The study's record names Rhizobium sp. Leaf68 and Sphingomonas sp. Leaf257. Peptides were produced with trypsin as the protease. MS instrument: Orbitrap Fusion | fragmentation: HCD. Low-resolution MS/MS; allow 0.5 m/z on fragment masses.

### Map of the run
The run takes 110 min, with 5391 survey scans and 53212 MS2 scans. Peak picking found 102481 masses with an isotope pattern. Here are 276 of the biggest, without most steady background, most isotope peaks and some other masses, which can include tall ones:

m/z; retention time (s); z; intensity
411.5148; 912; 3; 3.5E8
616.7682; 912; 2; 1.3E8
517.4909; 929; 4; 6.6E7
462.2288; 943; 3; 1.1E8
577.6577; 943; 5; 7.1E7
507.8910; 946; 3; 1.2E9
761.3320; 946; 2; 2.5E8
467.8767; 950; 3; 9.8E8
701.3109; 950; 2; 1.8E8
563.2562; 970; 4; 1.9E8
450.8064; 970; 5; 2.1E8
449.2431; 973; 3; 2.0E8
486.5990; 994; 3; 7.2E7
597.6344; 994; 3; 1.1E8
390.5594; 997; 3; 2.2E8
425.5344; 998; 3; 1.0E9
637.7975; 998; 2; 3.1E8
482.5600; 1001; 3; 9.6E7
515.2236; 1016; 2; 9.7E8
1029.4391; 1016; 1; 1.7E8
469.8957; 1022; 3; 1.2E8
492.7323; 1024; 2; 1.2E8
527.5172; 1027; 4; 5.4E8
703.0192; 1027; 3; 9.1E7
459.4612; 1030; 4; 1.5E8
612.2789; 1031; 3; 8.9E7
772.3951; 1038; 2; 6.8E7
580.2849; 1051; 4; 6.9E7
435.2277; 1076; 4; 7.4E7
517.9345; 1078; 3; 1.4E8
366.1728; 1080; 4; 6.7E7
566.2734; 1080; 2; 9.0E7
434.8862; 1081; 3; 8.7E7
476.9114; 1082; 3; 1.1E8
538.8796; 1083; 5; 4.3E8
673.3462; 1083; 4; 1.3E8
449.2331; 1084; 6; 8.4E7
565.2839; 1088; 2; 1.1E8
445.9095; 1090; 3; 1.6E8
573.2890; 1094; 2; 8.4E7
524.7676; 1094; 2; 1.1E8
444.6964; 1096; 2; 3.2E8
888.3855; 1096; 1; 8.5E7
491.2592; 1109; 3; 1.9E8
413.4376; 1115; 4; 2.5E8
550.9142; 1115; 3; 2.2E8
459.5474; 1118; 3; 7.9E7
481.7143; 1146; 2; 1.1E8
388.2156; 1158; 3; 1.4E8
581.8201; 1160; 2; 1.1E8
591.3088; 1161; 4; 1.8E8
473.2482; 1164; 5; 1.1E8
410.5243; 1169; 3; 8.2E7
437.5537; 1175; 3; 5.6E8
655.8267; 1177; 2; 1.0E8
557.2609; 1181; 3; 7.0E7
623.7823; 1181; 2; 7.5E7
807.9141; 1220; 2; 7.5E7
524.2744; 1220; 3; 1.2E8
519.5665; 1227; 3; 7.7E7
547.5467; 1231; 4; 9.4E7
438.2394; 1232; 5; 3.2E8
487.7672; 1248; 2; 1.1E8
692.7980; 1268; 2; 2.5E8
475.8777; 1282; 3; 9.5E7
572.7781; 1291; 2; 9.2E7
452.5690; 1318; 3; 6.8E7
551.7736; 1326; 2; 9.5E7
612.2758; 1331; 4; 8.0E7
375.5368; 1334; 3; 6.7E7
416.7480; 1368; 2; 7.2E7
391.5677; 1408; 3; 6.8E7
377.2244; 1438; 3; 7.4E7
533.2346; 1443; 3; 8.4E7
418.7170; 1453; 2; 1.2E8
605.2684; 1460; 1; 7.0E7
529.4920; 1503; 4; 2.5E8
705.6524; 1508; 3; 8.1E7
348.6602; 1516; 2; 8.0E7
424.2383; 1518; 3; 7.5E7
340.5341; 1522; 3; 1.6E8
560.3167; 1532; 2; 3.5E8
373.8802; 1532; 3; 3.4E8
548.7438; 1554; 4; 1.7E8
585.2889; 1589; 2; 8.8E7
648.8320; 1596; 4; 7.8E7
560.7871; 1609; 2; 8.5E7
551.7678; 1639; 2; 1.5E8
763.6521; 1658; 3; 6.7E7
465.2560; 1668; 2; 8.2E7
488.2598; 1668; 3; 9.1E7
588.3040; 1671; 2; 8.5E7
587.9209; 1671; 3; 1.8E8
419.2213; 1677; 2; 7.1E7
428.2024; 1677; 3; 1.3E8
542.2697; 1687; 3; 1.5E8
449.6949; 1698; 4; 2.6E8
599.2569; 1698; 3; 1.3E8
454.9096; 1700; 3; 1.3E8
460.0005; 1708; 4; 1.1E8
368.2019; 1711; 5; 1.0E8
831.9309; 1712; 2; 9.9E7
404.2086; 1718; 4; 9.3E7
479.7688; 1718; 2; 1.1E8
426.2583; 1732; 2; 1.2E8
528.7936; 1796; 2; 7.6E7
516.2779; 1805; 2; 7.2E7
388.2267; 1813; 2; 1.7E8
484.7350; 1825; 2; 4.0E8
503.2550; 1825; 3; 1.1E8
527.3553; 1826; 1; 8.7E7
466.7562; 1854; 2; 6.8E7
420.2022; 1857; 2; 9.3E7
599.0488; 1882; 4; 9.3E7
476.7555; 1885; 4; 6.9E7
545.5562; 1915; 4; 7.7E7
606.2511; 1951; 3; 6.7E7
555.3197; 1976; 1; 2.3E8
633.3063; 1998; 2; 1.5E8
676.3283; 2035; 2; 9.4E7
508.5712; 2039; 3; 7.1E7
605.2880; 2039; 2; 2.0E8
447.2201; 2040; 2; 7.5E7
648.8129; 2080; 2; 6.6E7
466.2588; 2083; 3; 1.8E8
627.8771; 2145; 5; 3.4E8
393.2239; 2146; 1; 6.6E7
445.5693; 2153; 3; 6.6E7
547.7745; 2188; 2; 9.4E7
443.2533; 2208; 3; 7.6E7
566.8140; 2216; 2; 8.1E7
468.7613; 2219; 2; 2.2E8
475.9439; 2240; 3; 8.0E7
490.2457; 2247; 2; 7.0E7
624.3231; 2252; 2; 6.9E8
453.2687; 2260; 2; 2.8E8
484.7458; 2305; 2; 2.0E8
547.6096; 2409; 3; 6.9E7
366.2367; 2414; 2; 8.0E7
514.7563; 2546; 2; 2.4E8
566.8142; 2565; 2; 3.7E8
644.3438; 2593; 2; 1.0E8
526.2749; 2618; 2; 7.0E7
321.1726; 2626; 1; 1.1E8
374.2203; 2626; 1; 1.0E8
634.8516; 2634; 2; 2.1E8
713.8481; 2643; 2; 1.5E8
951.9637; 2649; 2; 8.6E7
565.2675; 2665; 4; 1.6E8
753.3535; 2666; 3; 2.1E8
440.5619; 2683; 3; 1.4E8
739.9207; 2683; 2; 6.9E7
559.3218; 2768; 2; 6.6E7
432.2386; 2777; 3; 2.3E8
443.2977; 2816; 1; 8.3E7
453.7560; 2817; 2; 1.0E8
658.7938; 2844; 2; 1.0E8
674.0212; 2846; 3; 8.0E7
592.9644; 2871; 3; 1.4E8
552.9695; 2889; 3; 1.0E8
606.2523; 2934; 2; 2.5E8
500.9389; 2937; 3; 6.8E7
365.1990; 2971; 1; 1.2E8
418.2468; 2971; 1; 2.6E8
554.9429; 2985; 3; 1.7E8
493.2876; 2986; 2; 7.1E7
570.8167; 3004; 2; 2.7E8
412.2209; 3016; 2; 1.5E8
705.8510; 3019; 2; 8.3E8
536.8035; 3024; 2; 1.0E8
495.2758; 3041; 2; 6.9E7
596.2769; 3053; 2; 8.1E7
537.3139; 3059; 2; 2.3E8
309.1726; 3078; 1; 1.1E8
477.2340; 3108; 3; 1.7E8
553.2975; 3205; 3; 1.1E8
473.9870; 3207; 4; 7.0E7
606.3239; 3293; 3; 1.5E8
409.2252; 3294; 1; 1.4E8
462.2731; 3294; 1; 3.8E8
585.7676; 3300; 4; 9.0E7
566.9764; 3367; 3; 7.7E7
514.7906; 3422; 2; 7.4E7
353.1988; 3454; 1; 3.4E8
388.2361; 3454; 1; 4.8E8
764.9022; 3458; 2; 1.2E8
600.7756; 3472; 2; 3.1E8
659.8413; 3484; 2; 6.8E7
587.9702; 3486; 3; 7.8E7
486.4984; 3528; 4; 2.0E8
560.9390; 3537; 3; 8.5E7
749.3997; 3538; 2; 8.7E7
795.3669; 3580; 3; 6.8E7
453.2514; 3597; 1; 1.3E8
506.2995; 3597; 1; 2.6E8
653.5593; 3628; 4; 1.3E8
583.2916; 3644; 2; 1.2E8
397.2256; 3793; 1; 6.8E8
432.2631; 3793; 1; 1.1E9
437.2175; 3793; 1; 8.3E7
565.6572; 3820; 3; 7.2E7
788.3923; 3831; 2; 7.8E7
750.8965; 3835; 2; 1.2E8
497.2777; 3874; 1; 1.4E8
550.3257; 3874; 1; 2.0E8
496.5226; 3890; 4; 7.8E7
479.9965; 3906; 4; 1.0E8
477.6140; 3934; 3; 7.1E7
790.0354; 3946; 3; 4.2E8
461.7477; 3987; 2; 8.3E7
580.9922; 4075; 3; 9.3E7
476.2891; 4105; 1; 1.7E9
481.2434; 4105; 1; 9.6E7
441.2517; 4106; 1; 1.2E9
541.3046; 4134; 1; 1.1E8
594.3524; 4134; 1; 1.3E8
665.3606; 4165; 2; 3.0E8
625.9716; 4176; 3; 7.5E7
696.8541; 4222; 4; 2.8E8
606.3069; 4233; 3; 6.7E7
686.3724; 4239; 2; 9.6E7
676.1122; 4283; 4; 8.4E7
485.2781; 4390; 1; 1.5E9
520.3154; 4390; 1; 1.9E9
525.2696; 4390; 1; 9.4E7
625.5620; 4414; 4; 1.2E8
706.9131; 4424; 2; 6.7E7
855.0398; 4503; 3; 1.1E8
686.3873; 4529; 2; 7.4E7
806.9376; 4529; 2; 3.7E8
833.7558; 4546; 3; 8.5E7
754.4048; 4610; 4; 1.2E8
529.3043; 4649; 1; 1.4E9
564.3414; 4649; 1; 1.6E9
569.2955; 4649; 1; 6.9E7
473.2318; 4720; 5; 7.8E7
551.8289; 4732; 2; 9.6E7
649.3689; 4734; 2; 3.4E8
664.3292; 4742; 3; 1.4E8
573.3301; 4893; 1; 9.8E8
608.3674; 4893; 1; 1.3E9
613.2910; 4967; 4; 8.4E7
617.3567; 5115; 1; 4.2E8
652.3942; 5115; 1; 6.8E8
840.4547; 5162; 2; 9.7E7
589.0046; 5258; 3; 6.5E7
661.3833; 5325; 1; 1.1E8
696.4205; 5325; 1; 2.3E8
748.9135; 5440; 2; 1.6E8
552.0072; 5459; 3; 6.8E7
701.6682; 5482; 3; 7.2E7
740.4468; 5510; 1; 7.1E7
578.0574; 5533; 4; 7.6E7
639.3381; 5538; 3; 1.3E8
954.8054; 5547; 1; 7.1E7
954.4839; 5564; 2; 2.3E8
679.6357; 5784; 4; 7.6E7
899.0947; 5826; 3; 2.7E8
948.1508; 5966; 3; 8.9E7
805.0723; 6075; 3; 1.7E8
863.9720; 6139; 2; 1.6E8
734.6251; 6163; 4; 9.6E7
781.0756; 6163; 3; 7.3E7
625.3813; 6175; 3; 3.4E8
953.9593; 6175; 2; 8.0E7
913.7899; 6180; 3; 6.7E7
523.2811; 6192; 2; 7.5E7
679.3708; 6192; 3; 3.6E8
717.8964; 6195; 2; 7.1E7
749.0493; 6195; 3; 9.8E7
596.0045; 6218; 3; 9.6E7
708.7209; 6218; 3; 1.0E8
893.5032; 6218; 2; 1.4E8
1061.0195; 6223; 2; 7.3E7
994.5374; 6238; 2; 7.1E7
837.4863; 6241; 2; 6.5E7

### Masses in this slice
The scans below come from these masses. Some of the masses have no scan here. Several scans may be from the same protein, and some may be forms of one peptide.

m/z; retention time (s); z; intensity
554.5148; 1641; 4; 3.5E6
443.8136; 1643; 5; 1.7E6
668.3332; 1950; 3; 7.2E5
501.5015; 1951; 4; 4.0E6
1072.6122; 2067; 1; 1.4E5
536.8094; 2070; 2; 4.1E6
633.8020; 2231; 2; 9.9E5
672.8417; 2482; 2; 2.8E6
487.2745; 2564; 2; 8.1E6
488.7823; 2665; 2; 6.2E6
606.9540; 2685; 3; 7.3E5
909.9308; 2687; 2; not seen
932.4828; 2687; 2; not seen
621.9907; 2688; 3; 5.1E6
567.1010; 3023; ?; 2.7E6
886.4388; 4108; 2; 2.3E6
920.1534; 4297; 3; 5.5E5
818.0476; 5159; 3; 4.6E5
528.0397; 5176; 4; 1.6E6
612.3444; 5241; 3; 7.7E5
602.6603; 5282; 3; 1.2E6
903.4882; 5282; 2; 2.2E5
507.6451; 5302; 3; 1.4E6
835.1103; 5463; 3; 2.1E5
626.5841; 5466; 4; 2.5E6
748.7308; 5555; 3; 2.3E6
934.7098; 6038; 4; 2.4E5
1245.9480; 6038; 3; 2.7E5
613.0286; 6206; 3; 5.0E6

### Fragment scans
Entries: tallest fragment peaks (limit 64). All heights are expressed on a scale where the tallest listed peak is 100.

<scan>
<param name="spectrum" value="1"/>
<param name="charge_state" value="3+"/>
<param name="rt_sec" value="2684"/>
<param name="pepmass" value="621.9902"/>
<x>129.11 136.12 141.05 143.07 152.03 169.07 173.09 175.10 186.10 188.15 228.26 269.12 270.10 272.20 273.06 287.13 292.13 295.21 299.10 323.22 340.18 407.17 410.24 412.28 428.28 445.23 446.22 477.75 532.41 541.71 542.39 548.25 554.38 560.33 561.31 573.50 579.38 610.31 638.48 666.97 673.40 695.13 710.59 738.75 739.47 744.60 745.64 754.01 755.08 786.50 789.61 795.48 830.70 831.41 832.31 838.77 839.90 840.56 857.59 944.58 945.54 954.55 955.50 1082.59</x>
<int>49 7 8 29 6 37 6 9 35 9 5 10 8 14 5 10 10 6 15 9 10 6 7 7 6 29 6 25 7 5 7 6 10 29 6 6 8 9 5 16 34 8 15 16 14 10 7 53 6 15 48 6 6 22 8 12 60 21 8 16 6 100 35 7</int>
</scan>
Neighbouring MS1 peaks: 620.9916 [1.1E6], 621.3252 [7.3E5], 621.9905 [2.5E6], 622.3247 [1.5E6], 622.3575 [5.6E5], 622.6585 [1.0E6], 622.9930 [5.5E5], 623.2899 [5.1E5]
Identified fragments: 136.12 is Y immonium | 169.07 is b2-NH3 | 175.10 is y1 | 186.10 is b2 | 269.12 is b3-H2O | 287.13 is b3 | 340.18 is b4-H2O | 445.23 is y4 or b5 | 477.75 is y9^2 | 541.71 is y10^2 | 560.33 is y5 | 561.31 is y5 13C | 666.97 is y12^2 | 673.40 is y6 | 710.59 is y13^2 or b14^2 | 754.01 is y14^2 | 786.50 is y7 | 789.61 is y15^2 | 831.41 is y16-NH3^2 or y16-H2O^2 | 839.90 is y16^2 | 857.59 is y8 | 954.55 is y9 | 955.50 is y9 13C | 1082.59 is y10
Best hit: GQTASSSYKPAILDNGVR
Conf.: 0.99
Source protein: Elongation factor P (efp, A0A7Y7UQF8, Sphingomonas sanguinis)

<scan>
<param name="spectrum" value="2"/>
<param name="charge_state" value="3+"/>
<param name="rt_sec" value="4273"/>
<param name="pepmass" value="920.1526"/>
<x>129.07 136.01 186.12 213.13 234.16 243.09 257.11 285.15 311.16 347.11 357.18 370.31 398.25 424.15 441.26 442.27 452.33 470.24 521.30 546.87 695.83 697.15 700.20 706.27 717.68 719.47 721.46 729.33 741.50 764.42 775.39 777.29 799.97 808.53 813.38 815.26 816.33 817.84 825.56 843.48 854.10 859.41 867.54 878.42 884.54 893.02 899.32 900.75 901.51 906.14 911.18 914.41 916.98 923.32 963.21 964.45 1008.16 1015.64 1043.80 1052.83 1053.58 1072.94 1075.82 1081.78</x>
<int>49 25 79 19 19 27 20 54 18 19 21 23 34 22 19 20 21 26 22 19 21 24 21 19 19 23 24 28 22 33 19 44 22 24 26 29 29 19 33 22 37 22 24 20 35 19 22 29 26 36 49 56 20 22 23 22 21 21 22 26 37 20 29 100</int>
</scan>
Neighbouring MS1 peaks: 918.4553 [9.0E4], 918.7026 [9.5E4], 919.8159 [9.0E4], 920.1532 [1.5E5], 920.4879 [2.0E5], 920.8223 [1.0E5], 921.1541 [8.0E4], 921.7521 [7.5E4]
Identified fragments: no assignments
Best hit: no reliable match

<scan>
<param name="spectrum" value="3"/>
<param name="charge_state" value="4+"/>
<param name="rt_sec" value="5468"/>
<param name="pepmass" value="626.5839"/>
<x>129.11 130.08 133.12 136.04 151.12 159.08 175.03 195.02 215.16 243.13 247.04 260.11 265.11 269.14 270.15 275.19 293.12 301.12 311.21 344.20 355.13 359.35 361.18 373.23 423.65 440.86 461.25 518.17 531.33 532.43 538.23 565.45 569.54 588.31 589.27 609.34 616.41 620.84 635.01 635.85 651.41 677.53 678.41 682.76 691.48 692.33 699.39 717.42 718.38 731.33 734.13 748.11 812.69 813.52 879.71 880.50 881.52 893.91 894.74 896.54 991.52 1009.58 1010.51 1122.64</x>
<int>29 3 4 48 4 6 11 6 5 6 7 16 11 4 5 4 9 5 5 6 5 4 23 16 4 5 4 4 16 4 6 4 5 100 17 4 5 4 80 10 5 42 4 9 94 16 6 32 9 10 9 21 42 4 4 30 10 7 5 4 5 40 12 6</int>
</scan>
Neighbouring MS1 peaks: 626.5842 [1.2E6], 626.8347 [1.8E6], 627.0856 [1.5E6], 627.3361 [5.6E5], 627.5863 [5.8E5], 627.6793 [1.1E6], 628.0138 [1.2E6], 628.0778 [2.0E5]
Identified fragments: 136.04 is Y immonium | 159.08 is W immonium | 175.03 is y1 | 243.13 is b2-NH3 | 260.11 is b2 | 344.20 is y2-NH3 | 355.13 is b3-H2O | 359.35 is y6^2 | 361.18 is y2 | 373.23 is b3 | 440.86 is y7^2 | 531.33 is y4 | 532.43 is y4 13C | 588.31 is y5 | 589.27 is y5 13C | 616.41 is b6 | 635.01 is b12^2 | 677.53 is b19^3 | 691.48 is b13^2 | 699.39 is y6-H2O | 717.42 is y6 | 718.38 is y6 13C | 731.33 is b7 | 748.11 is b14^2 | 812.69 is b15^2 | 880.50 is y7 | 881.52 is y7 13C | 893.91 is b16^2 | 991.52 is y8-H2O | 1009.58 is y8 | 1010.51 is y8 13C
Best hit: MKISGVDIRPGNIIEYEGGIWR
Conf.: 0.99
Source protein: Elongation factor P (efp, A0A7Y7UQF8, Sphingomonas sanguinis)

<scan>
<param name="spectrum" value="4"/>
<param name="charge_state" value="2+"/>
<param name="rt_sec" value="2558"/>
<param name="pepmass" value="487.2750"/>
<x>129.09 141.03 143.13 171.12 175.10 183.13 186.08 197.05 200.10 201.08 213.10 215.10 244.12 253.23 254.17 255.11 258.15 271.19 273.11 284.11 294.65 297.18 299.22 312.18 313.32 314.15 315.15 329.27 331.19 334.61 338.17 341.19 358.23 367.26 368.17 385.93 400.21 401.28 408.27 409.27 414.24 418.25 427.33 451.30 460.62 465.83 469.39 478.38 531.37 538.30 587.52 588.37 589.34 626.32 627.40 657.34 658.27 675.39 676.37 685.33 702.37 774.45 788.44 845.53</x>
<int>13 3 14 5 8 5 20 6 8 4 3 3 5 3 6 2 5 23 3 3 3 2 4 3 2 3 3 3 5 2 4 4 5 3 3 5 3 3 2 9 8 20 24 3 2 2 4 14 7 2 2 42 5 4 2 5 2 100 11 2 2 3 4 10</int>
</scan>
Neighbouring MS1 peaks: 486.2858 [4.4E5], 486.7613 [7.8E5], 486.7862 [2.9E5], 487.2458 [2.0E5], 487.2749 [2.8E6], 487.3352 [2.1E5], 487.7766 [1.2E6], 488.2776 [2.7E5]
Identified fragments: 129.09 is b2 | 175.10 is y1 | 186.08 is b3 | 271.19 is a4 | 299.22 is b4 | 314.15 is y3-NH3 | 331.19 is y3 | 358.23 is a5 | 400.21 is y4-H2O | 401.28 is y4-NH3 | 414.24 is y9-H2O^2 | 418.25 is y4 | 478.38 is p-H2O^2 | 531.37 is y5 | 538.30 is b7-H2O | 588.37 is y6 | 589.34 is y6 13C | 657.34 is y7-H2O | 675.39 is y7 | 676.37 is y7 13C | 788.44 is y8 | 845.53 is y9
Best hit: GAGLSGLSGVR
Conf.: 0.99
Source protein: tRNA(Ile)-lysidine synthase (tilS, A0ABU5LUE6, Sphingomonas sanguinis)

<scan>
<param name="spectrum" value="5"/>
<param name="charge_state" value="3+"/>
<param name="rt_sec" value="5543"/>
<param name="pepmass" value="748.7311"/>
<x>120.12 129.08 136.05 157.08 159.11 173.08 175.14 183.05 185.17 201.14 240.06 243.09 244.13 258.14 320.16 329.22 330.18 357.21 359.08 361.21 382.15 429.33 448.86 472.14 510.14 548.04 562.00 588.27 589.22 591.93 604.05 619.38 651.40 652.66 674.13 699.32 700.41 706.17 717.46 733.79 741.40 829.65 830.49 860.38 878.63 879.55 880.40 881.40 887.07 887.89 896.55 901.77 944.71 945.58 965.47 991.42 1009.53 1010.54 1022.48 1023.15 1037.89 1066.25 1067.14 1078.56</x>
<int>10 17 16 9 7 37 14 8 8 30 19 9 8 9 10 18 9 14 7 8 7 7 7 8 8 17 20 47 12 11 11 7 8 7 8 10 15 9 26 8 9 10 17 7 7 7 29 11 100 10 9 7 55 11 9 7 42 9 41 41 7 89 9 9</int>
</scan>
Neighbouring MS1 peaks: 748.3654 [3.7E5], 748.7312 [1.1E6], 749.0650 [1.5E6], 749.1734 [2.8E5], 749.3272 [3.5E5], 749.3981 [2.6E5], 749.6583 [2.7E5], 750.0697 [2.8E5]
Compared with scan 3, the neutral mass is about 259.14 Da lighter. Shared peaks include scan 3's y1, y2, y5, y6 and y7. Moved by the same mass: scan 3's b6 to 357.21 (b4 here), b7 to 472.14 (b5 here).
Identified fragments: 136.05 is Y immonium | 157.08 is y1-H2O | 159.11 is W immonium | 173.08 is a2 | 175.14 is y1 | 183.05 is b2-H2O | 201.14 is b2 | 240.06 is b3-H2O | 258.14 is b3 | 329.22 is a4 | 357.21 is b4 | 361.21 is y2 | 472.14 is b5 | 562.00 is b11^2 or y9^2 | 588.27 is y5 | 589.22 is y5 13C | 591.93 is y15^3 | 699.32 is y6-H2O | 717.46 is y6 | 741.40 is b7 | 830.49 is y14^2 | 880.40 is y7 | 881.40 is y7 13C | 887.07 is y15^2 | 944.71 is y16^2 | 1009.53 is y8 or b10 | 1022.48 is y18^2 | 1066.25 is y19^2
Best hit: ISGVDIRPGNIIEYEGGIWR
Conf.: 0.99
Source protein: Elongation factor P (efp, A0A7Y7UQF8, Sphingomonas sanguinis)

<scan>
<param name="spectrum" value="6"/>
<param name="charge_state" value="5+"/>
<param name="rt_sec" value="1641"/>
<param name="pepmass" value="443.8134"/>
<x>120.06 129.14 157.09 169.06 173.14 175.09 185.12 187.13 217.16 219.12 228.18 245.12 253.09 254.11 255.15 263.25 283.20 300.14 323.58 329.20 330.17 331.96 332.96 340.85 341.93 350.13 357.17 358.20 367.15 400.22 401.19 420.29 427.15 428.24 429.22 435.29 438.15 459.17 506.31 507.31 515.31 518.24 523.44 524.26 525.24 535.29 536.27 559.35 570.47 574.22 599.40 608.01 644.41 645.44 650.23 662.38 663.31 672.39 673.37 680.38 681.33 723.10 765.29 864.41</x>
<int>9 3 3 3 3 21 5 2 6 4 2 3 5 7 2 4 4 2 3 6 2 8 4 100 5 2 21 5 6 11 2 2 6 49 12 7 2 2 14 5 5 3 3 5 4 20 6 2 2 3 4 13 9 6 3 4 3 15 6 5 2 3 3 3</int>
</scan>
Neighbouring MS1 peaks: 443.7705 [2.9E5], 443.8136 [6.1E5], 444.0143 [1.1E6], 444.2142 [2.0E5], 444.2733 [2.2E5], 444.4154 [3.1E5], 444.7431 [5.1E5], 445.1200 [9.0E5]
Identified fragments: 120.06 is F immonium | 129.14 is a1 | 157.09 is y1-H2O | 175.09 is y1 | 228.18 is b2 | 329.20 is a3 | 340.85 is y5^2 | 357.17 is b3 | 358.20 is b3 13C | 400.22 is a4 | 427.15 is y3 | 428.24 is b4 | 429.22 is b4 13C | 559.35 is y9^2 | 608.01 is y10^2 | 644.41 is a6 | 662.38 is y5-H2O | 672.39 is b6 | 673.37 is b6 13C | 680.38 is y5 | 681.33 is y5 13C
Best hit: RAEAPFVDDPANHDPRHDR
Conf.: 0.99
Source protein: tRNA(Ile)-lysidine synthase (tilS, A0ABU5LUE6, Sphingomonas sanguinis)

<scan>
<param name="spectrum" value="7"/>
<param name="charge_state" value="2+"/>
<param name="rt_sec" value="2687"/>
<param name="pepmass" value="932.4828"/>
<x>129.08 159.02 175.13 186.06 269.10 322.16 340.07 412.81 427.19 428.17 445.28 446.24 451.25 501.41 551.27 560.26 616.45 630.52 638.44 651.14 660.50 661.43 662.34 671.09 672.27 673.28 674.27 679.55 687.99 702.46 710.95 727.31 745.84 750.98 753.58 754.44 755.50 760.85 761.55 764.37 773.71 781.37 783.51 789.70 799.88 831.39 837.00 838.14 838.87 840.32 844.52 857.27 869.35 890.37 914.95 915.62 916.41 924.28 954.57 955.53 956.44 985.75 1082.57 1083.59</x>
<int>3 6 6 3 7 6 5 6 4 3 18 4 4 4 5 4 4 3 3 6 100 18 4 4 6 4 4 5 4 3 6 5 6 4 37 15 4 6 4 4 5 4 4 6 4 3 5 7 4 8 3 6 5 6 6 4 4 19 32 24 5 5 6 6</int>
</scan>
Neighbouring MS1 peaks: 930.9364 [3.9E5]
The same neutral mass as scan 1, at another charge and at about the same time. The peaks in common include that scan's b2, y1, y5, y9, y10, y14^2 and y16^2.
Identified fragments: 175.13 is y1 | 186.06 is b2 | 269.10 is b3-H2O | 445.28 is y4 or b5 | 560.26 is y5 | 753.58 is y14^2 | 764.37 is b8-H2O | 840.32 is y16^2 | 924.28 is p-NH3^2 | 954.57 is y9 | 955.53 is y9 13C | 1082.57 is y10
Best hit: GQTASSSYKPAILDNGVR
Conf.: 0.99
Source protein: Elongation factor P (efp, A0A7Y7UQF8, Sphingomonas sanguinis)

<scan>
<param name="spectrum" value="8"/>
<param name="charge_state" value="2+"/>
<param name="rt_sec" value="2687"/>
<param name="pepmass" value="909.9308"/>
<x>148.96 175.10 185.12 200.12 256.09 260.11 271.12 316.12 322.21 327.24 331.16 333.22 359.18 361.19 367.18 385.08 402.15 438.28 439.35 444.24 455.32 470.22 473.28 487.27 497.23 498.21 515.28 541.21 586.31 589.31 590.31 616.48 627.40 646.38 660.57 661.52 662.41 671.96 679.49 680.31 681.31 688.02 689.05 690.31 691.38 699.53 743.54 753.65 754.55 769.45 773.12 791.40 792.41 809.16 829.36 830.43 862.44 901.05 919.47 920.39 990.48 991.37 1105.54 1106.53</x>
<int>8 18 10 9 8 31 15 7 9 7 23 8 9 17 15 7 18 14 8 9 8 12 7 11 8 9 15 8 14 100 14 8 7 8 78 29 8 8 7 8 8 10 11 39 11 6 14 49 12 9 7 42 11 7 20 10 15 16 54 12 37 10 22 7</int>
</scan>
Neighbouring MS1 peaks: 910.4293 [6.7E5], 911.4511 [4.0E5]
Identified fragments: 175.10 is y1 | 185.12 is b2 | 316.12 is b3 | 361.19 is y3 | 444.24 is b4 | 487.27 is a5 | 497.23 is b5-H2O | 498.21 is b5-NH3 | 515.28 is b5 | 586.31 is b6 | 589.31 is y5 | 590.31 is y5 13C | 679.49 is y14-H2O^2 | 690.31 is y6 | 691.38 is y6 13C | 743.54 is y15-H2O^2 | 791.40 is y7 | 792.41 is y7 13C | 829.36 is b8 | 830.43 is b8 13C | 862.44 is y8 | 901.05 is p-H2O^2 | 919.47 is y9 | 920.39 is y9 13C | 990.48 is y10 | 991.37 is y10 13C | 1105.54 is y11 | 1106.53 is y11 13C
Best hit: LAMQAAQDAGATTPMGER
Conf.: 0.99
Source protein: 3-hydroxyisobutyrate dehydrogenase (mmsB, A0A7Y7QXF9, Sphingomonas sanguinis)

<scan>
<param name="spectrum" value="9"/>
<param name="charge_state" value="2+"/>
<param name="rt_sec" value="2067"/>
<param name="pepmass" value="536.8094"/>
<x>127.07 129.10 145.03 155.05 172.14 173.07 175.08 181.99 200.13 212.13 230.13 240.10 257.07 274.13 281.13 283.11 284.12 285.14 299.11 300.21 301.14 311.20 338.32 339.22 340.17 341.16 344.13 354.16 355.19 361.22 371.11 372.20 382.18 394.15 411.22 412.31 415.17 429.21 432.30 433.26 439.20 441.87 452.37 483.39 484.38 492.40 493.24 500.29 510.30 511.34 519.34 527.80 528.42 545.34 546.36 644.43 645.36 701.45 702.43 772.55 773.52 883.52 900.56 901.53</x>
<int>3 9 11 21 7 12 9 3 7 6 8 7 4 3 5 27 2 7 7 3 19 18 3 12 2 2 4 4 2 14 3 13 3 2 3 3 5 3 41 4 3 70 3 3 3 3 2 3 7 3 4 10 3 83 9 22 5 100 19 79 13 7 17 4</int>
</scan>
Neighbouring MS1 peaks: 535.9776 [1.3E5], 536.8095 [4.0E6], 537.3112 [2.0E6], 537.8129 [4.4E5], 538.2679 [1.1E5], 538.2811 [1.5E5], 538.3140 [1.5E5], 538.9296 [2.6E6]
Identified fragments: 145.03 is a2 | 155.05 is b2-H2O | 173.07 is b2 | 175.08 is y1 | 257.07 is y2-NH3 | 274.13 is y2 | 283.11 is b3-H2O | 301.14 is b3 | 354.16 is b4-H2O | 361.22 is y3 | 372.20 is b4 | 411.22 is b5-H2O | 415.17 is y4-NH3 | 429.21 is b5 | 432.30 is y4 | 433.26 is y4 13C | 441.87 is y9-H2O^2 | 500.29 is a6 | 510.30 is b6-H2O | 527.80 is p-H2O^2 | 545.34 is y5 | 546.36 is y5 13C | 644.43 is y6 | 645.36 is y6 13C | 701.45 is y7 | 702.43 is y7 13C | 772.55 is y8 | 773.52 is y8 13C | 883.52 is y9-NH3 | 900.56 is y9 | 901.53 is y9 13C
Best hit: ATQAGVIASVR
Conf.: 0.99
Source protein: tRNA(Ile)-lysidine synthase (tilS, A0ABU5LUE6, Sphingomonas sanguinis)

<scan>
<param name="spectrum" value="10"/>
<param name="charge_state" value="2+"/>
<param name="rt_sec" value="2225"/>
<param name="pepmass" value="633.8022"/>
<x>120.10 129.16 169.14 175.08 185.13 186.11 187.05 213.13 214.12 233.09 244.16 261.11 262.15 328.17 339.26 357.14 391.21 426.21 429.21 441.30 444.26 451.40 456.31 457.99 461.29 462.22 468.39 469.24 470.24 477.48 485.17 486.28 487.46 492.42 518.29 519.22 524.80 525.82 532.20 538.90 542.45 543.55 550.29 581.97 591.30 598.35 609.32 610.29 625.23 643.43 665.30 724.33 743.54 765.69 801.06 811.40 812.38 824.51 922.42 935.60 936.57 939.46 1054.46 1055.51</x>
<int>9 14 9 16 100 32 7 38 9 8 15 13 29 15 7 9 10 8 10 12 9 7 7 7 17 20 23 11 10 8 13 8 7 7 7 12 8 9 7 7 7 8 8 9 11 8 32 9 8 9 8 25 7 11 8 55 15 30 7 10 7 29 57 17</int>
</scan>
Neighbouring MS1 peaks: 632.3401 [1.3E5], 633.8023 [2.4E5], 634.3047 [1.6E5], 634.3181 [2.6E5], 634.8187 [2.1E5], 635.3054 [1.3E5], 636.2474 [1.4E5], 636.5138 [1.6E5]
Identified fragments: 120.10 is F immonium | 175.08 is y1 | 185.13 is a2 | 213.13 is b2 | 244.16 is y2-H2O | 262.15 is y2 | 328.17 is b3 | 391.21 is y3 | 444.26 is y4-H2O | 456.31 is b4 | 462.22 is y4 | 591.30 is y5-H2O | 609.32 is y5 | 610.29 is y5 13C | 724.33 is y6 | 811.40 is y7 | 812.38 is y7 13C | 922.42 is y8-NH3 | 939.46 is y8 | 1054.46 is y9 | 1055.51 is y9 13C
Best hit: VLDQSDFAESR
Conf.: 0.99
Source protein: Precorrin-4 C(11)-methyltransferase (cobM, A0ABU5LU41, Sphingomonas sanguinis)

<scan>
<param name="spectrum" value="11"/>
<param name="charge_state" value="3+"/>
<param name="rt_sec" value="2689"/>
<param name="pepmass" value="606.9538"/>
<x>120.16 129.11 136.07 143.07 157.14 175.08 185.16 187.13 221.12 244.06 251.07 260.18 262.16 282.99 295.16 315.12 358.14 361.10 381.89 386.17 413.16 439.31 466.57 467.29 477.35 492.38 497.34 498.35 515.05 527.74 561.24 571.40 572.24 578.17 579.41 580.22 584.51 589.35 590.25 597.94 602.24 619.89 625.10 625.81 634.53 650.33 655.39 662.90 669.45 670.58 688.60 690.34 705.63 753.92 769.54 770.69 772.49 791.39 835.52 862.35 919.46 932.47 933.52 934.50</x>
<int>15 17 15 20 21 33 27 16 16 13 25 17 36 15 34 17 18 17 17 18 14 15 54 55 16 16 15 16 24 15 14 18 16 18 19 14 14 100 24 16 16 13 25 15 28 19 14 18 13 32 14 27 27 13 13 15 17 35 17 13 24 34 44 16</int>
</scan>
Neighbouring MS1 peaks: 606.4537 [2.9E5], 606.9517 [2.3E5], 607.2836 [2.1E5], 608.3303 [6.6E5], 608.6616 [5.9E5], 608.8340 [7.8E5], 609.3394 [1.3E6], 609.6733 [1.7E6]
Same neutral mass as scan 8, at another charge and at about the same time. The peaks in common include that scan's b2, y1, y3, y5, y6, y7, y8 and y9.
Identified fragments: 157.14 is a2 or y1-H2O | 175.08 is y1 | 185.16 is b2 | 295.16 is y5^2 | 361.10 is y3 | 492.38 is y4 | 515.05 is b11^2 | 589.35 is y5 | 590.25 is y5 13C | 688.60 is y14^2 | 690.34 is y6 | 791.39 is y7 | 862.35 is y8 | 919.46 is y9
Best hit: LAMQAAQDAGATTPMGER
Conf.: 0.99
Source protein: 3-hydroxyisobutyrate dehydrogenase (mmsB, A0A7Y7QXF9, Sphingomonas sanguinis)

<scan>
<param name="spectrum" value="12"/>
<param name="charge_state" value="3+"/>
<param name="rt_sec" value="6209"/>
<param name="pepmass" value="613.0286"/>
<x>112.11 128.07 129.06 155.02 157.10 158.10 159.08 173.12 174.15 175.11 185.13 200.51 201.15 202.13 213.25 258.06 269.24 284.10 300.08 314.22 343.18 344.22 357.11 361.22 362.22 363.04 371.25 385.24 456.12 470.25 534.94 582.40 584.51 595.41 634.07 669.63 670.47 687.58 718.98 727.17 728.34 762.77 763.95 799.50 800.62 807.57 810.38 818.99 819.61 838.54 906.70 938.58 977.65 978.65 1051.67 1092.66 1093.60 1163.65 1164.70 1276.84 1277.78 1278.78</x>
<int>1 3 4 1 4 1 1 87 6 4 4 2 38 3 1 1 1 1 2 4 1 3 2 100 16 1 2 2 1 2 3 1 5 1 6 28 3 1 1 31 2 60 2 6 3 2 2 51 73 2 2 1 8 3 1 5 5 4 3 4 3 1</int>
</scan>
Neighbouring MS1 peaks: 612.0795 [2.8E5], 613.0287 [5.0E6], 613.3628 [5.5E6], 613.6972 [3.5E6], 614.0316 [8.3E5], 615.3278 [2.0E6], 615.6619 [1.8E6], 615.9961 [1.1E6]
Identified fragments: 157.10 is y1-H2O | 173.12 is a2 | 201.15 is b2 | 314.22 is b3 | 344.22 is y2-NH3 | 361.22 is y2 | 362.22 is y2 13C | 534.94 is y8^2 | 584.51 is y9^2 | 634.07 is y10^2 | 669.63 is y11^2 | 727.17 is y12^2 | 762.77 is y13^2 | 799.50 is y6 | 800.62 is y6 13C | 818.99 is y14^2
Best hit: TVIADAVVLRPLLDWR
Conf.: 0.99
Source protein: tRNA(Ile)-lysidine synthase (tilS, A0ABU5LUE6, Sphingomonas sanguinis)

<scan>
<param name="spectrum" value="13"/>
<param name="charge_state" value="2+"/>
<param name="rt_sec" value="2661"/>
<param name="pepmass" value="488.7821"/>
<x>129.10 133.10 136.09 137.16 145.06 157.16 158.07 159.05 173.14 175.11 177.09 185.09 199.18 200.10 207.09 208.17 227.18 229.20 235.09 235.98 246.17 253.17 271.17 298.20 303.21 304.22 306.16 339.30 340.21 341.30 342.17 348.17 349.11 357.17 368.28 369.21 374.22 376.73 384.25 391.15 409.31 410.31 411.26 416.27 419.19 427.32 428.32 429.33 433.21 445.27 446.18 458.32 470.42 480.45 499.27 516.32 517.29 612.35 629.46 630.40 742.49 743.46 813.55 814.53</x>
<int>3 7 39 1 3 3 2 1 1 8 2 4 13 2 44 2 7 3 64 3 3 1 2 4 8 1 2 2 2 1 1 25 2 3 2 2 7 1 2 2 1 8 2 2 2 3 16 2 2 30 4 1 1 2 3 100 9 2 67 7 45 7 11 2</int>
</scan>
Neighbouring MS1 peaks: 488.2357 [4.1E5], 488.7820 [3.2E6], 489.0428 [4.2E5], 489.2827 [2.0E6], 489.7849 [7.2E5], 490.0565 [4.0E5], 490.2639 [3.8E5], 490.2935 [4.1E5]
Identified fragments: 157.16 is y1-H2O | 175.11 is y1 | 207.09 is a2 | 229.20 is y2-NH3 | 235.09 is b2 | 246.17 is y2 | 348.17 is b3 | 357.17 is y3-NH3 | 374.22 is y3 | 428.32 is y4-NH3 | 429.33 is y4-NH3 13C | 445.27 is y4 | 446.18 is y4 13C | 499.27 is y5-NH3 | 516.32 is y5 | 517.29 is y5 13C | 612.35 is y6-NH3 | 629.46 is y6 | 630.40 is y6 13C | 742.49 is y7 | 743.46 is y7 13C | 813.55 is y8 | 814.53 is y8 13C
Best hit: YALLAAQAR
Conf.: 0.99
Source protein: tRNA(Ile)-lysidine synthase (tilS, A0ABU5LUE6, Sphingomonas sanguinis)

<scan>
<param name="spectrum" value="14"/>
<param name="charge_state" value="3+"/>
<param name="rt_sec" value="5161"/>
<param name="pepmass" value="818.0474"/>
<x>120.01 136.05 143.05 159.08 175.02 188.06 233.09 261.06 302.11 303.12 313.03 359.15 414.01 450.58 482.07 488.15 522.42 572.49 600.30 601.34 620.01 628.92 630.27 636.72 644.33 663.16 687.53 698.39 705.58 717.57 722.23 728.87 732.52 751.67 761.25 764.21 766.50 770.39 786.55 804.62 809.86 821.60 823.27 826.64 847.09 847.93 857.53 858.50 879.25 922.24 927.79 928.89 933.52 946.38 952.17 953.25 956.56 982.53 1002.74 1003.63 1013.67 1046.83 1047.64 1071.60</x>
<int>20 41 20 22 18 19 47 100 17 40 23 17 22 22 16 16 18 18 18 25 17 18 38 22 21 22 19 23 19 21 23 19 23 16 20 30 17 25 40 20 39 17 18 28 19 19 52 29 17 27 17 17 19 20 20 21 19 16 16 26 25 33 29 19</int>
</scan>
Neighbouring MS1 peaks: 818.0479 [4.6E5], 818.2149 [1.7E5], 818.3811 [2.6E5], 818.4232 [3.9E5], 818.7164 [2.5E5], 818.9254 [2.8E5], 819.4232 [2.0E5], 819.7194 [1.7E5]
Identified fragments: no assignments
Best hit: unidentified

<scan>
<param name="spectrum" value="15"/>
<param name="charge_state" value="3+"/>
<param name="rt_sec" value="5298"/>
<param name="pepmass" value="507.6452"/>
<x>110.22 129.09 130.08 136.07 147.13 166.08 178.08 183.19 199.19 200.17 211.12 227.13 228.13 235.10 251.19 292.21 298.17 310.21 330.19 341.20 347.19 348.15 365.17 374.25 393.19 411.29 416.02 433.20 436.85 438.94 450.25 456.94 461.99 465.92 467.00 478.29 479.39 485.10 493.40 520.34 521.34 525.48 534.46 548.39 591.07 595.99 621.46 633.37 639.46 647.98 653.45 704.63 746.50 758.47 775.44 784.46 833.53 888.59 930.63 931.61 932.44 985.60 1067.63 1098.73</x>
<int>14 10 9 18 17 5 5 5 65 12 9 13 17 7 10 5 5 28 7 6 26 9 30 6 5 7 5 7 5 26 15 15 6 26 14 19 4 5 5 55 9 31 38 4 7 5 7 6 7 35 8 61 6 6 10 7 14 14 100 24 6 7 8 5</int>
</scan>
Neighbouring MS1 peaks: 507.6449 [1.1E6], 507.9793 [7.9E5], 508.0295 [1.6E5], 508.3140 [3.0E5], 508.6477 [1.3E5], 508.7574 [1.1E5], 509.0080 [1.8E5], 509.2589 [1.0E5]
Identified fragments: 110.22 is H immonium | 129.09 is y1-H2O | 136.07 is Y immonium | 147.13 is y1 | 199.19 is a2 | 227.13 is b2 | 292.21 is y2-H2O | 310.21 is y2 | 341.20 is b3 | 456.94 is y8-H2O^2 | 465.92 is y8^2 | 520.34 is y4 | 521.34 is y4 13C | 525.48 is y9-H2O^2 | 534.46 is y9^2 | 591.07 is y10^2 | 633.37 is y5 | 647.98 is y11^2 | 704.63 is y12^2 | 746.50 is y6 | 758.47 is b7-NH3 | 775.44 is b7 | 833.53 is y7 | 888.59 is b8 | 930.63 is y8 | 931.61 is y8 13C | 1067.63 is y9 | 1098.73 is b10
Best hit: ILNIHPSLLPLYK
Conf.: 0.99
Source protein: Phosphoribosylglycinamide formyltransferase (purN, A0ABU5LLN2, Sphingomonas sanguinis)

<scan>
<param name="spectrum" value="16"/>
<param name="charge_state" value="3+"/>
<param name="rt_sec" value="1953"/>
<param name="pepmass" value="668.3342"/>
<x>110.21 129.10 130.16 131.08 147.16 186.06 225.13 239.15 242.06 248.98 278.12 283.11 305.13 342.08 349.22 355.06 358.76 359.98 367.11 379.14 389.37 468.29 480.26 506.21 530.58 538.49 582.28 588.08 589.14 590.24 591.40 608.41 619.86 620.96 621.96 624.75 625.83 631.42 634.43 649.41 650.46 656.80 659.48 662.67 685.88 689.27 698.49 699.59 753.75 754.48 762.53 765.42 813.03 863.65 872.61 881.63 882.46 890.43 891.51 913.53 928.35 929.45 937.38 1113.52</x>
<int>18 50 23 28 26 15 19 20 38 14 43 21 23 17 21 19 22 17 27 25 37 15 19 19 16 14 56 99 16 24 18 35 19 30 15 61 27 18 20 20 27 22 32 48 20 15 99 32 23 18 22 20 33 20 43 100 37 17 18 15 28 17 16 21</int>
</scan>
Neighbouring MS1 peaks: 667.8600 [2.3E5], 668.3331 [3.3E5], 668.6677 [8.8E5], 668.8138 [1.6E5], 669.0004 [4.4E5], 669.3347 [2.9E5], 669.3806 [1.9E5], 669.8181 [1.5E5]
Identified fragments: 129.10 is y1-H2O | 147.16 is y1 | 242.06 is b2 | 278.12 is y2 | 379.14 is b3 | 480.26 is b4 | 506.21 is y4 | 538.49 is b11^2 | 588.08 is y16^3 | 590.24 is b5-H2O | 608.41 is b5 | 619.86 is b12^2 or b17^3 | 662.67 is p-H2O^3 | 698.49 is y13^2 | 762.53 is y14^2 | 765.42 is y6 | 813.03 is y15^2 | 863.65 is b16^2 | 881.63 is y16^2 | 890.43 is b8 | 928.35 is y7 | 929.45 is y7 13C | 1113.52 is y10
Best hit: IQHTQPGKGGAYMQVEMK
Conf.: 0.99
Source protein: Elongation factor P (efp, A0A7Y7UQF8, Sphingomonas sanguinis)

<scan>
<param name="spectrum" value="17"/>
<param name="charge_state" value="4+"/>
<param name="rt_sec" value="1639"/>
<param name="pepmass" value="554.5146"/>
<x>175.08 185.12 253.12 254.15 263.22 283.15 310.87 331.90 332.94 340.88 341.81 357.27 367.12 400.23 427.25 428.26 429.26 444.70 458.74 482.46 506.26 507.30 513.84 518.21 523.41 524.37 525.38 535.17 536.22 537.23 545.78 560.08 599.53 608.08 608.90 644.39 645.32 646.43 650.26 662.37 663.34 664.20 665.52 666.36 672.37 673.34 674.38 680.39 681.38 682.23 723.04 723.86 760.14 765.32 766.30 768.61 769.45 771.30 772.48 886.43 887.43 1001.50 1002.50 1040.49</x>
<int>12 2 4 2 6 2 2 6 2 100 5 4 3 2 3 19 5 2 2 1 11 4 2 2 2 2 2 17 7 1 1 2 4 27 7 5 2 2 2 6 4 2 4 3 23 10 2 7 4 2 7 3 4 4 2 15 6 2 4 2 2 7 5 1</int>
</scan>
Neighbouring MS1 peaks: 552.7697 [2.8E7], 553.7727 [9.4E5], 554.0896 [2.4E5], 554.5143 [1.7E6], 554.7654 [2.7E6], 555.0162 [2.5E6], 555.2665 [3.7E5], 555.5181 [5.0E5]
The same neutral mass as scan 6, in a different charge state and at about the same time. Shared peaks include that scan's b3, b4, b6, y1, y3, y5, y5^2 and y10^2.
Identified fragments: 175.08 is y1 | 263.22 is b5^2 | 340.88 is y5^2 | 357.27 is b3 | 427.25 is y3 | 428.26 is b4 | 429.26 is b4 13C | 608.08 is y10^2 | 644.39 is a6 | 662.37 is y5-H2O | 665.52 is y11^2 | 672.37 is b6 | 673.34 is b6 13C | 680.39 is y5 | 681.38 is y5 13C | 723.04 is y12^2 | 768.61 is b14^2 | 771.30 is b7 | 772.48 is y13^2 | 886.43 is b8 | 887.43 is b8 13C | 1001.50 is b9 | 1002.50 is b9 13C
Best hit: RAEAPFVDDPANHDPRHDR
Conf.: 0.99
Source protein: tRNA(Ile)-lysidine synthase (tilS, A0ABU5LUE6, Sphingomonas sanguinis)

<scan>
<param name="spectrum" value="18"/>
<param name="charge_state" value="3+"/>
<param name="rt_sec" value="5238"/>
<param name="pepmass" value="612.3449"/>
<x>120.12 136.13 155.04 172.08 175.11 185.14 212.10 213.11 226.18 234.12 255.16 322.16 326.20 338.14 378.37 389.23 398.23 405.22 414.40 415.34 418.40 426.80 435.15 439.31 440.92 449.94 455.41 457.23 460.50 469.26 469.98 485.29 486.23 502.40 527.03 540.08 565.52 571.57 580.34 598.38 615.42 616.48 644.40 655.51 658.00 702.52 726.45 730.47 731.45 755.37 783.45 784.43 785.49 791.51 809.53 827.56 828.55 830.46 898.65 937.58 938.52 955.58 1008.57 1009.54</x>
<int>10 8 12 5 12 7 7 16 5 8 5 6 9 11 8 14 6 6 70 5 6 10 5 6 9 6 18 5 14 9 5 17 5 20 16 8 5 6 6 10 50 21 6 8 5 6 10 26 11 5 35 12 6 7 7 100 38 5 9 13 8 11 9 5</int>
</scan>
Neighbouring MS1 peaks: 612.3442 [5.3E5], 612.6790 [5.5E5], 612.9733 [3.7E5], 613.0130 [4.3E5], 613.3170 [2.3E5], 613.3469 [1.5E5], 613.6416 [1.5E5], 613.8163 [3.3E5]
Identified fragments: 120.12 is F immonium | 175.11 is y1 | 338.14 is b3 | 389.23 is y3 | 414.40 is y7^2 | 440.92 is b9^2 | 449.94 is y8^2 | 460.50 is b10-H2O^2 | 469.26 is b10^2 or y9-H2O^2 | 485.29 is b4 | 486.23 is b4 13C | 502.40 is y4 | 527.03 is y10^2 | 580.34 is b5-H2O | 598.38 is b5 | 615.42 is y5 | 616.48 is y5 13C | 655.51 is b6 | 726.45 is b7 | 730.47 is y6 | 731.45 is y6 13C | 783.45 is b8 | 784.43 is b8 13C | 827.56 is y7 | 828.55 is y7 13C | 898.65 is y8 | 937.58 is b10 or y9-H2O | 955.58 is y9 | 1008.57 is b11 | 1009.54 is b11 13C
Best hit: TVHFIGAGPGAPDLLTLR
Conf.: 0.99
Source protein: Precorrin-4 C(11)-methyltransferase (cobM, A0ABU5LU41, Sphingomonas sanguinis)

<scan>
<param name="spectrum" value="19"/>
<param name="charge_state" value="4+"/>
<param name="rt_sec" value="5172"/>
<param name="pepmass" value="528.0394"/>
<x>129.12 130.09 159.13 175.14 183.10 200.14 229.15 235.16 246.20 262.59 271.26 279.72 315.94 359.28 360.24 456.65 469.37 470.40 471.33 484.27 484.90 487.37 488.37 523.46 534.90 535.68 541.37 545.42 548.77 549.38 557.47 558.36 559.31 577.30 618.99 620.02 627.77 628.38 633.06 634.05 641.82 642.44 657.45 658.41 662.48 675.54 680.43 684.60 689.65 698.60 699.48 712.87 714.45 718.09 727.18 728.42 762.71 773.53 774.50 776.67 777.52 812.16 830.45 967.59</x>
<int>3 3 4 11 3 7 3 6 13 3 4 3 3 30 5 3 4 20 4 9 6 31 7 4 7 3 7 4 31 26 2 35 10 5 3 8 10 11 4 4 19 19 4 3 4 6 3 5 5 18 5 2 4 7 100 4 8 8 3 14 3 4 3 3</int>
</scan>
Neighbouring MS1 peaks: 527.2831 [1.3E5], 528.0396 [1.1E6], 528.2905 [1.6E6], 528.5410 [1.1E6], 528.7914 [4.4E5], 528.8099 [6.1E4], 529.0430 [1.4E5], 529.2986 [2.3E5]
Identified fragments: 159.13 is W immonium | 175.14 is y1 | 229.15 is y2-NH3 | 246.20 is y2 | 279.72 is y5^2 | 359.28 is y3 | 360.24 is y3 13C | 469.37 is y4-H2O | 470.40 is y4-NH3 | 471.33 is y4-NH3 13C | 484.27 is b8^2 | 487.37 is y4 | 488.37 is y4 13C | 541.37 is y5-NH3 | 545.42 is b4 | 548.77 is b9^2 | 558.36 is y5 | 559.31 is y5 13C | 641.82 is b10^2 | 657.45 is y6 | 698.60 is b11^2 | 714.45 is y7 | 727.18 is b12^2 | 773.53 is b6 | 774.50 is b6 13C | 776.67 is b13^2 | 830.45 is b7 | 967.59 is b8
Best hit: FRQLLDGHEWLGVAQLAR
Conf.: 0.99
Source protein: tRNA(Ile)-lysidine synthase (tilS, A0ABU5LUE6, Sphingomonas sanguinis)

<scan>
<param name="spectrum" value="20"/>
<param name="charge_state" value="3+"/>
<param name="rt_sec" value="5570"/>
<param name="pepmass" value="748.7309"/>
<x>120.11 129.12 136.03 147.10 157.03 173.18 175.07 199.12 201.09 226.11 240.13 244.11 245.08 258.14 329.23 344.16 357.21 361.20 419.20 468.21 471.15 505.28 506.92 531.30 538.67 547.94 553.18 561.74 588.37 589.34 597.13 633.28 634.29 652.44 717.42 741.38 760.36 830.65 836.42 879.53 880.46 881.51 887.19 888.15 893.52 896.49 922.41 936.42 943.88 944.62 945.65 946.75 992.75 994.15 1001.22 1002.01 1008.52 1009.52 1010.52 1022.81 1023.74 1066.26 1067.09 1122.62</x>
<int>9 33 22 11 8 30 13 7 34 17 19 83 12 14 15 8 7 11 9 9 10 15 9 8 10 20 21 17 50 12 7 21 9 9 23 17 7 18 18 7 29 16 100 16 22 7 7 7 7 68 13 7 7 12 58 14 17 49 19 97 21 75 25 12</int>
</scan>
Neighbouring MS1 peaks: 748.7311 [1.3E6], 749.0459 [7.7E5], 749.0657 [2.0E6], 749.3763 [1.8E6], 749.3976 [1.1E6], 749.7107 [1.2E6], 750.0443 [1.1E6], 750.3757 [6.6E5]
Same precursor as scan 5 and at about the same time. Recurring here: that scan's y5, y6, y7, y14^2, y15^2, y16^2, y18^2 and y19^2.
Identified fragments: 136.03 is Y immonium | 173.18 is a2 | 175.07 is y1 | 201.09 is b2 | 240.13 is b3-H2O | 258.14 is b3 | 329.23 is a4 | 344.16 is y2-NH3 | 357.21 is b4 | 361.20 is y2 | 505.28 is b10^2 or y8^2 | 531.30 is y4 | 561.74 is b11^2 or y9^2 | 588.37 is y5 | 589.34 is y5 13C | 717.42 is y6 | 741.38 is b7 | 830.65 is y14^2 | 880.46 is y7 | 881.51 is y7 13C | 887.19 is y15^2 | 944.62 is y16^2 | 994.15 is y17^2 | 1009.52 is y8 | 1010.52 is y8 13C | 1022.81 is y18^2 | 1066.26 is y19^2 | 1122.62 is y9 or b11
Best hit: ISGVDIRPGNIIEYEGGIWR
Conf.: 0.99
Source protein: Elongation factor P (efp, A0A7Y7UQF8, Sphingomonas sanguinis)

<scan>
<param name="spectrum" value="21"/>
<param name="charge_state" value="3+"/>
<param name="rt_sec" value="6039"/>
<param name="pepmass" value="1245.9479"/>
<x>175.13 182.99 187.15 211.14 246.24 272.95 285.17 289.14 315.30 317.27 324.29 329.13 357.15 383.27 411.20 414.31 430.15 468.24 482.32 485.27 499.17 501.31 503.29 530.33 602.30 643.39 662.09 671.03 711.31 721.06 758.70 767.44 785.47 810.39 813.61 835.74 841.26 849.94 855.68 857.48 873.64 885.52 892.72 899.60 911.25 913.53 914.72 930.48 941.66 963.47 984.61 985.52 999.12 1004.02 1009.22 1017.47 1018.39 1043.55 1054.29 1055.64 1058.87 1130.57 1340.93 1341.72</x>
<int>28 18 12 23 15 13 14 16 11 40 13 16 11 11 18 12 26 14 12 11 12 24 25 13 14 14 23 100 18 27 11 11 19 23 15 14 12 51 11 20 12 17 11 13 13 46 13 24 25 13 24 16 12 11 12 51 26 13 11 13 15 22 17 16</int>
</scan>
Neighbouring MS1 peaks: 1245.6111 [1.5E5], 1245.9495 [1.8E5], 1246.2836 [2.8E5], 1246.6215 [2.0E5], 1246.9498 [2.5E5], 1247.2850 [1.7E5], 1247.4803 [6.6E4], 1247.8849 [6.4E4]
Identified fragments: 175.13 is y1 | 246.24 is y2 | 289.14 is b3 | 317.27 is y3 | 430.15 is y4 | 501.31 is y5 | 643.39 is y7 | 671.03 is y14^2 | 711.31 is b7 | 810.39 is b8 | 849.94 is b16^2 | 899.60 is b17^2 | 930.48 is y10 | 984.61 is b19^2 | 1017.47 is y11 | 1018.39 is y11 13C | 1130.57 is y12
Best hit: AGC(cam)SVHVVTEELDDGEVLGQAEVPILSGDDAAALAAR with an M+1 precursor
Conf.: 0.98
Source protein: Phosphoribosylglycinamide formyltransferase (purN, A0ABU5LLN2, Sphingomonas sanguinis)

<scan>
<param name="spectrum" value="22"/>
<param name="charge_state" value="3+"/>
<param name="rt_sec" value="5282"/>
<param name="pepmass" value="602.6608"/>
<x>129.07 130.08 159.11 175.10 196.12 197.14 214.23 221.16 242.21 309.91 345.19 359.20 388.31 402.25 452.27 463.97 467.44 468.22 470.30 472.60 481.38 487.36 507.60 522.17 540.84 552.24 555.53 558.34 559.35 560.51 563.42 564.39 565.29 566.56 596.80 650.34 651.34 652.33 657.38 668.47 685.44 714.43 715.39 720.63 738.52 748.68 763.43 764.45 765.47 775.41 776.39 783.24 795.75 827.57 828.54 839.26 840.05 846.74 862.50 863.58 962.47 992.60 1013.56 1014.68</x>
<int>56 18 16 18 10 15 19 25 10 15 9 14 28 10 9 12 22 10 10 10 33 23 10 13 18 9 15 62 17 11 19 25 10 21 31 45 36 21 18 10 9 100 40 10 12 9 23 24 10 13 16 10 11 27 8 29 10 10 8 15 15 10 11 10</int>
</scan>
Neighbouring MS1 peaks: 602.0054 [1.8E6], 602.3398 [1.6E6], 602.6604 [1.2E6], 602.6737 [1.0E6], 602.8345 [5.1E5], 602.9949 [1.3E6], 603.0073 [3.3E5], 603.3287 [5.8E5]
Compared with scan 19, this peptide measures about 303.17 Da lighter. Recurring here: scan 19's y1, y3, y4, y5, y6 and y7. Shifted by that mass: that scan's b4 to 242.21 (b2 here), b6 to 470.30 (b4 here).
Identified fragments: 159.11 is W immonium | 175.10 is y1 | 242.21 is b2 | 359.20 is y3 | 452.27 is b4-H2O | 470.30 is b4 | 481.38 is b8-H2O^2 | 487.36 is y4 | 507.60 is y9^2 | 558.34 is y5 | 559.35 is y5 13C | 596.80 is p-H2O^3 | 657.38 is y6 | 714.43 is y7 | 715.39 is y7 13C | 775.41 is b7-H2O | 776.39 is b7-NH3 | 783.24 is y14^2 | 827.57 is y8 | 828.54 is y8 13C | 1013.56 is y9
Best hit: QLLDGHEWLGVAQLAR
Conf.: 0.99
Source protein: tRNA(Ile)-lysidine synthase (tilS, A0ABU5LUE6, Sphingomonas sanguinis)

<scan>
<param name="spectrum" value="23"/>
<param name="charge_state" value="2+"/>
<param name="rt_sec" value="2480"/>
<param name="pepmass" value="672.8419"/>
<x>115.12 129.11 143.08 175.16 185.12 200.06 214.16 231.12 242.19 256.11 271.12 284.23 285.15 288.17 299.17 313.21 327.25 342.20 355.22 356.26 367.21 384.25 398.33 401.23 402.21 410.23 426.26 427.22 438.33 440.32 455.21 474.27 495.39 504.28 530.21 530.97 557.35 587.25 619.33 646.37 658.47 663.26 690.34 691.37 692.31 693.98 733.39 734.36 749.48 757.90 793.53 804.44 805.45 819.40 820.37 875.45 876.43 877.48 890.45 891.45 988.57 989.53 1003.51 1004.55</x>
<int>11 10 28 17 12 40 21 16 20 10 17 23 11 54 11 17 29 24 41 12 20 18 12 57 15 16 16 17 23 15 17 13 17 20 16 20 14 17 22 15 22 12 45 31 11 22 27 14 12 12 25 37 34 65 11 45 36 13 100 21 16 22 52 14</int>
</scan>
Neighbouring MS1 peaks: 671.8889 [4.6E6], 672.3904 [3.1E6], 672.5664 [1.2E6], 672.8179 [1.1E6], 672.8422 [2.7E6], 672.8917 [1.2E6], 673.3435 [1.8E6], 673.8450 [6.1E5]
Identified fragments: 115.12 is a2 | 143.08 is b2 | 175.16 is y1 | 214.16 is b3 | 288.17 is y2 | 342.20 is b4 | 410.23 is y7^2 | 427.22 is a5 | 438.33 is b5-NH3 | 455.21 is b5 | 504.28 is y4 | 619.33 is y5 | 690.34 is y6 | 819.40 is y7 | 820.37 is y7 13C | 890.45 is y8 | 891.45 is y8 13C | 1003.51 is y9 | 1004.55 is y9 13C
Best hit: AAAQLAEADTDLR
Conf.: 0.99
Source protein: tRNA(Ile)-lysidine synthase (tilS, A0ABU5LUE6, Sphingomonas sanguinis)

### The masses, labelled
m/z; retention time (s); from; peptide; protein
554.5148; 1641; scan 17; RAEAPFVDDPANHDPRHDR; tilS
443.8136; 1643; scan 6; RAEAPFVDDPANHDPRHDR; tilS
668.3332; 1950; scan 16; IQHTQPGKGGAYMQVEMK; efp
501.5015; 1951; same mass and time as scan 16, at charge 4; IQHTQPGKGGAYMQVEMK; efp
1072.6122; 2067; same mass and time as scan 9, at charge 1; ATQAGVIASVR; tilS
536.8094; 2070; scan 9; ATQAGVIASVR; tilS
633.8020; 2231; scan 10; VLDQSDFAESR; cobM
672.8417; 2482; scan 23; AAAQLAEADTDLR; tilS
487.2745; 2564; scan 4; GAGLSGLSGVR; tilS
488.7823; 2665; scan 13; YALLAAQAR; tilS
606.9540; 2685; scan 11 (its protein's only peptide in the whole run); LAMQAAQDAGATTPMGER; mmsB (rests on one peptide)
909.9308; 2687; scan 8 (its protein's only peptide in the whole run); LAMQAAQDAGATTPMGER; mmsB (rests on one peptide)
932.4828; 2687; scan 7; GQTASSSYKPAILDNGVR; efp
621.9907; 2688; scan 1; GQTASSSYKPAILDNGVR; efp
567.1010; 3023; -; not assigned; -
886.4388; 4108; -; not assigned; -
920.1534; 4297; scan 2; not assigned; -
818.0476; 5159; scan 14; not assigned; -
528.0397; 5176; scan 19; FRQLLDGHEWLGVAQLAR; tilS
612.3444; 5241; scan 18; TVHFIGAGPGAPDLLTLR; cobM
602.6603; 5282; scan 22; QLLDGHEWLGVAQLAR; tilS
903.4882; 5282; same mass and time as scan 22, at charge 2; QLLDGHEWLGVAQLAR; tilS
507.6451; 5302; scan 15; ILNIHPSLLPLYK; purN
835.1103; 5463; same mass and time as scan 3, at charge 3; MKISGVDIRPGNIIEYEGGIWR; efp
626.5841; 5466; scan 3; MKISGVDIRPGNIIEYEGGIWR; efp
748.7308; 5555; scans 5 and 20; ISGVDIRPGNIIEYEGGIWR; efp
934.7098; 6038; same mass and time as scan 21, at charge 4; AGC(cam)SVHVVTEELDDGEVLGQAEVPILSGDDAAALAAR with an M+1 precursor; purN
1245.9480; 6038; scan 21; AGC(cam)SVHVVTEELDDGEVLGQAEVPILSGDDAAALAAR with an M+1 precursor; purN
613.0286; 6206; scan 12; TVIADAVVLRPLLDWR; tilS

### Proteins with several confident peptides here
- Scans 1, 3, 5, 7, 16 and 20: 4 peptides of Elongation factor P (efp, A0A7Y7UQF8, Sphingomonas sanguinis). These scans cover residues 1-22, 26-43 and 143-160 of its 187 residues.
- Scans 4, 6, 9, 12, 13, 17, 19, 22 and 23: 8 peptides of tRNA(Ile)-lysidine synthase (tilS, A0ABU5LUE6, Sphingomonas sanguinis). These scans cover residues 110-118, 145-155, 158-173, 183-201, 204-234 and 305-315 of its 330 residues.
- Scans 10 and 18: 2 peptides of Precorrin-4 C(11)-methyltransferase (cobM, A0ABU5LU41, Sphingomonas sanguinis). These scans cover residues 2-19 and 227-237 of its 254 residues.
- Scans 15 and 21: 2 peptides of Phosphoribosylglycinamide formyltransferase (purN, A0ABU5LLN2, Sphingomonas sanguinis). These scans cover residues 109-121 and 137-173 of its 192 residues.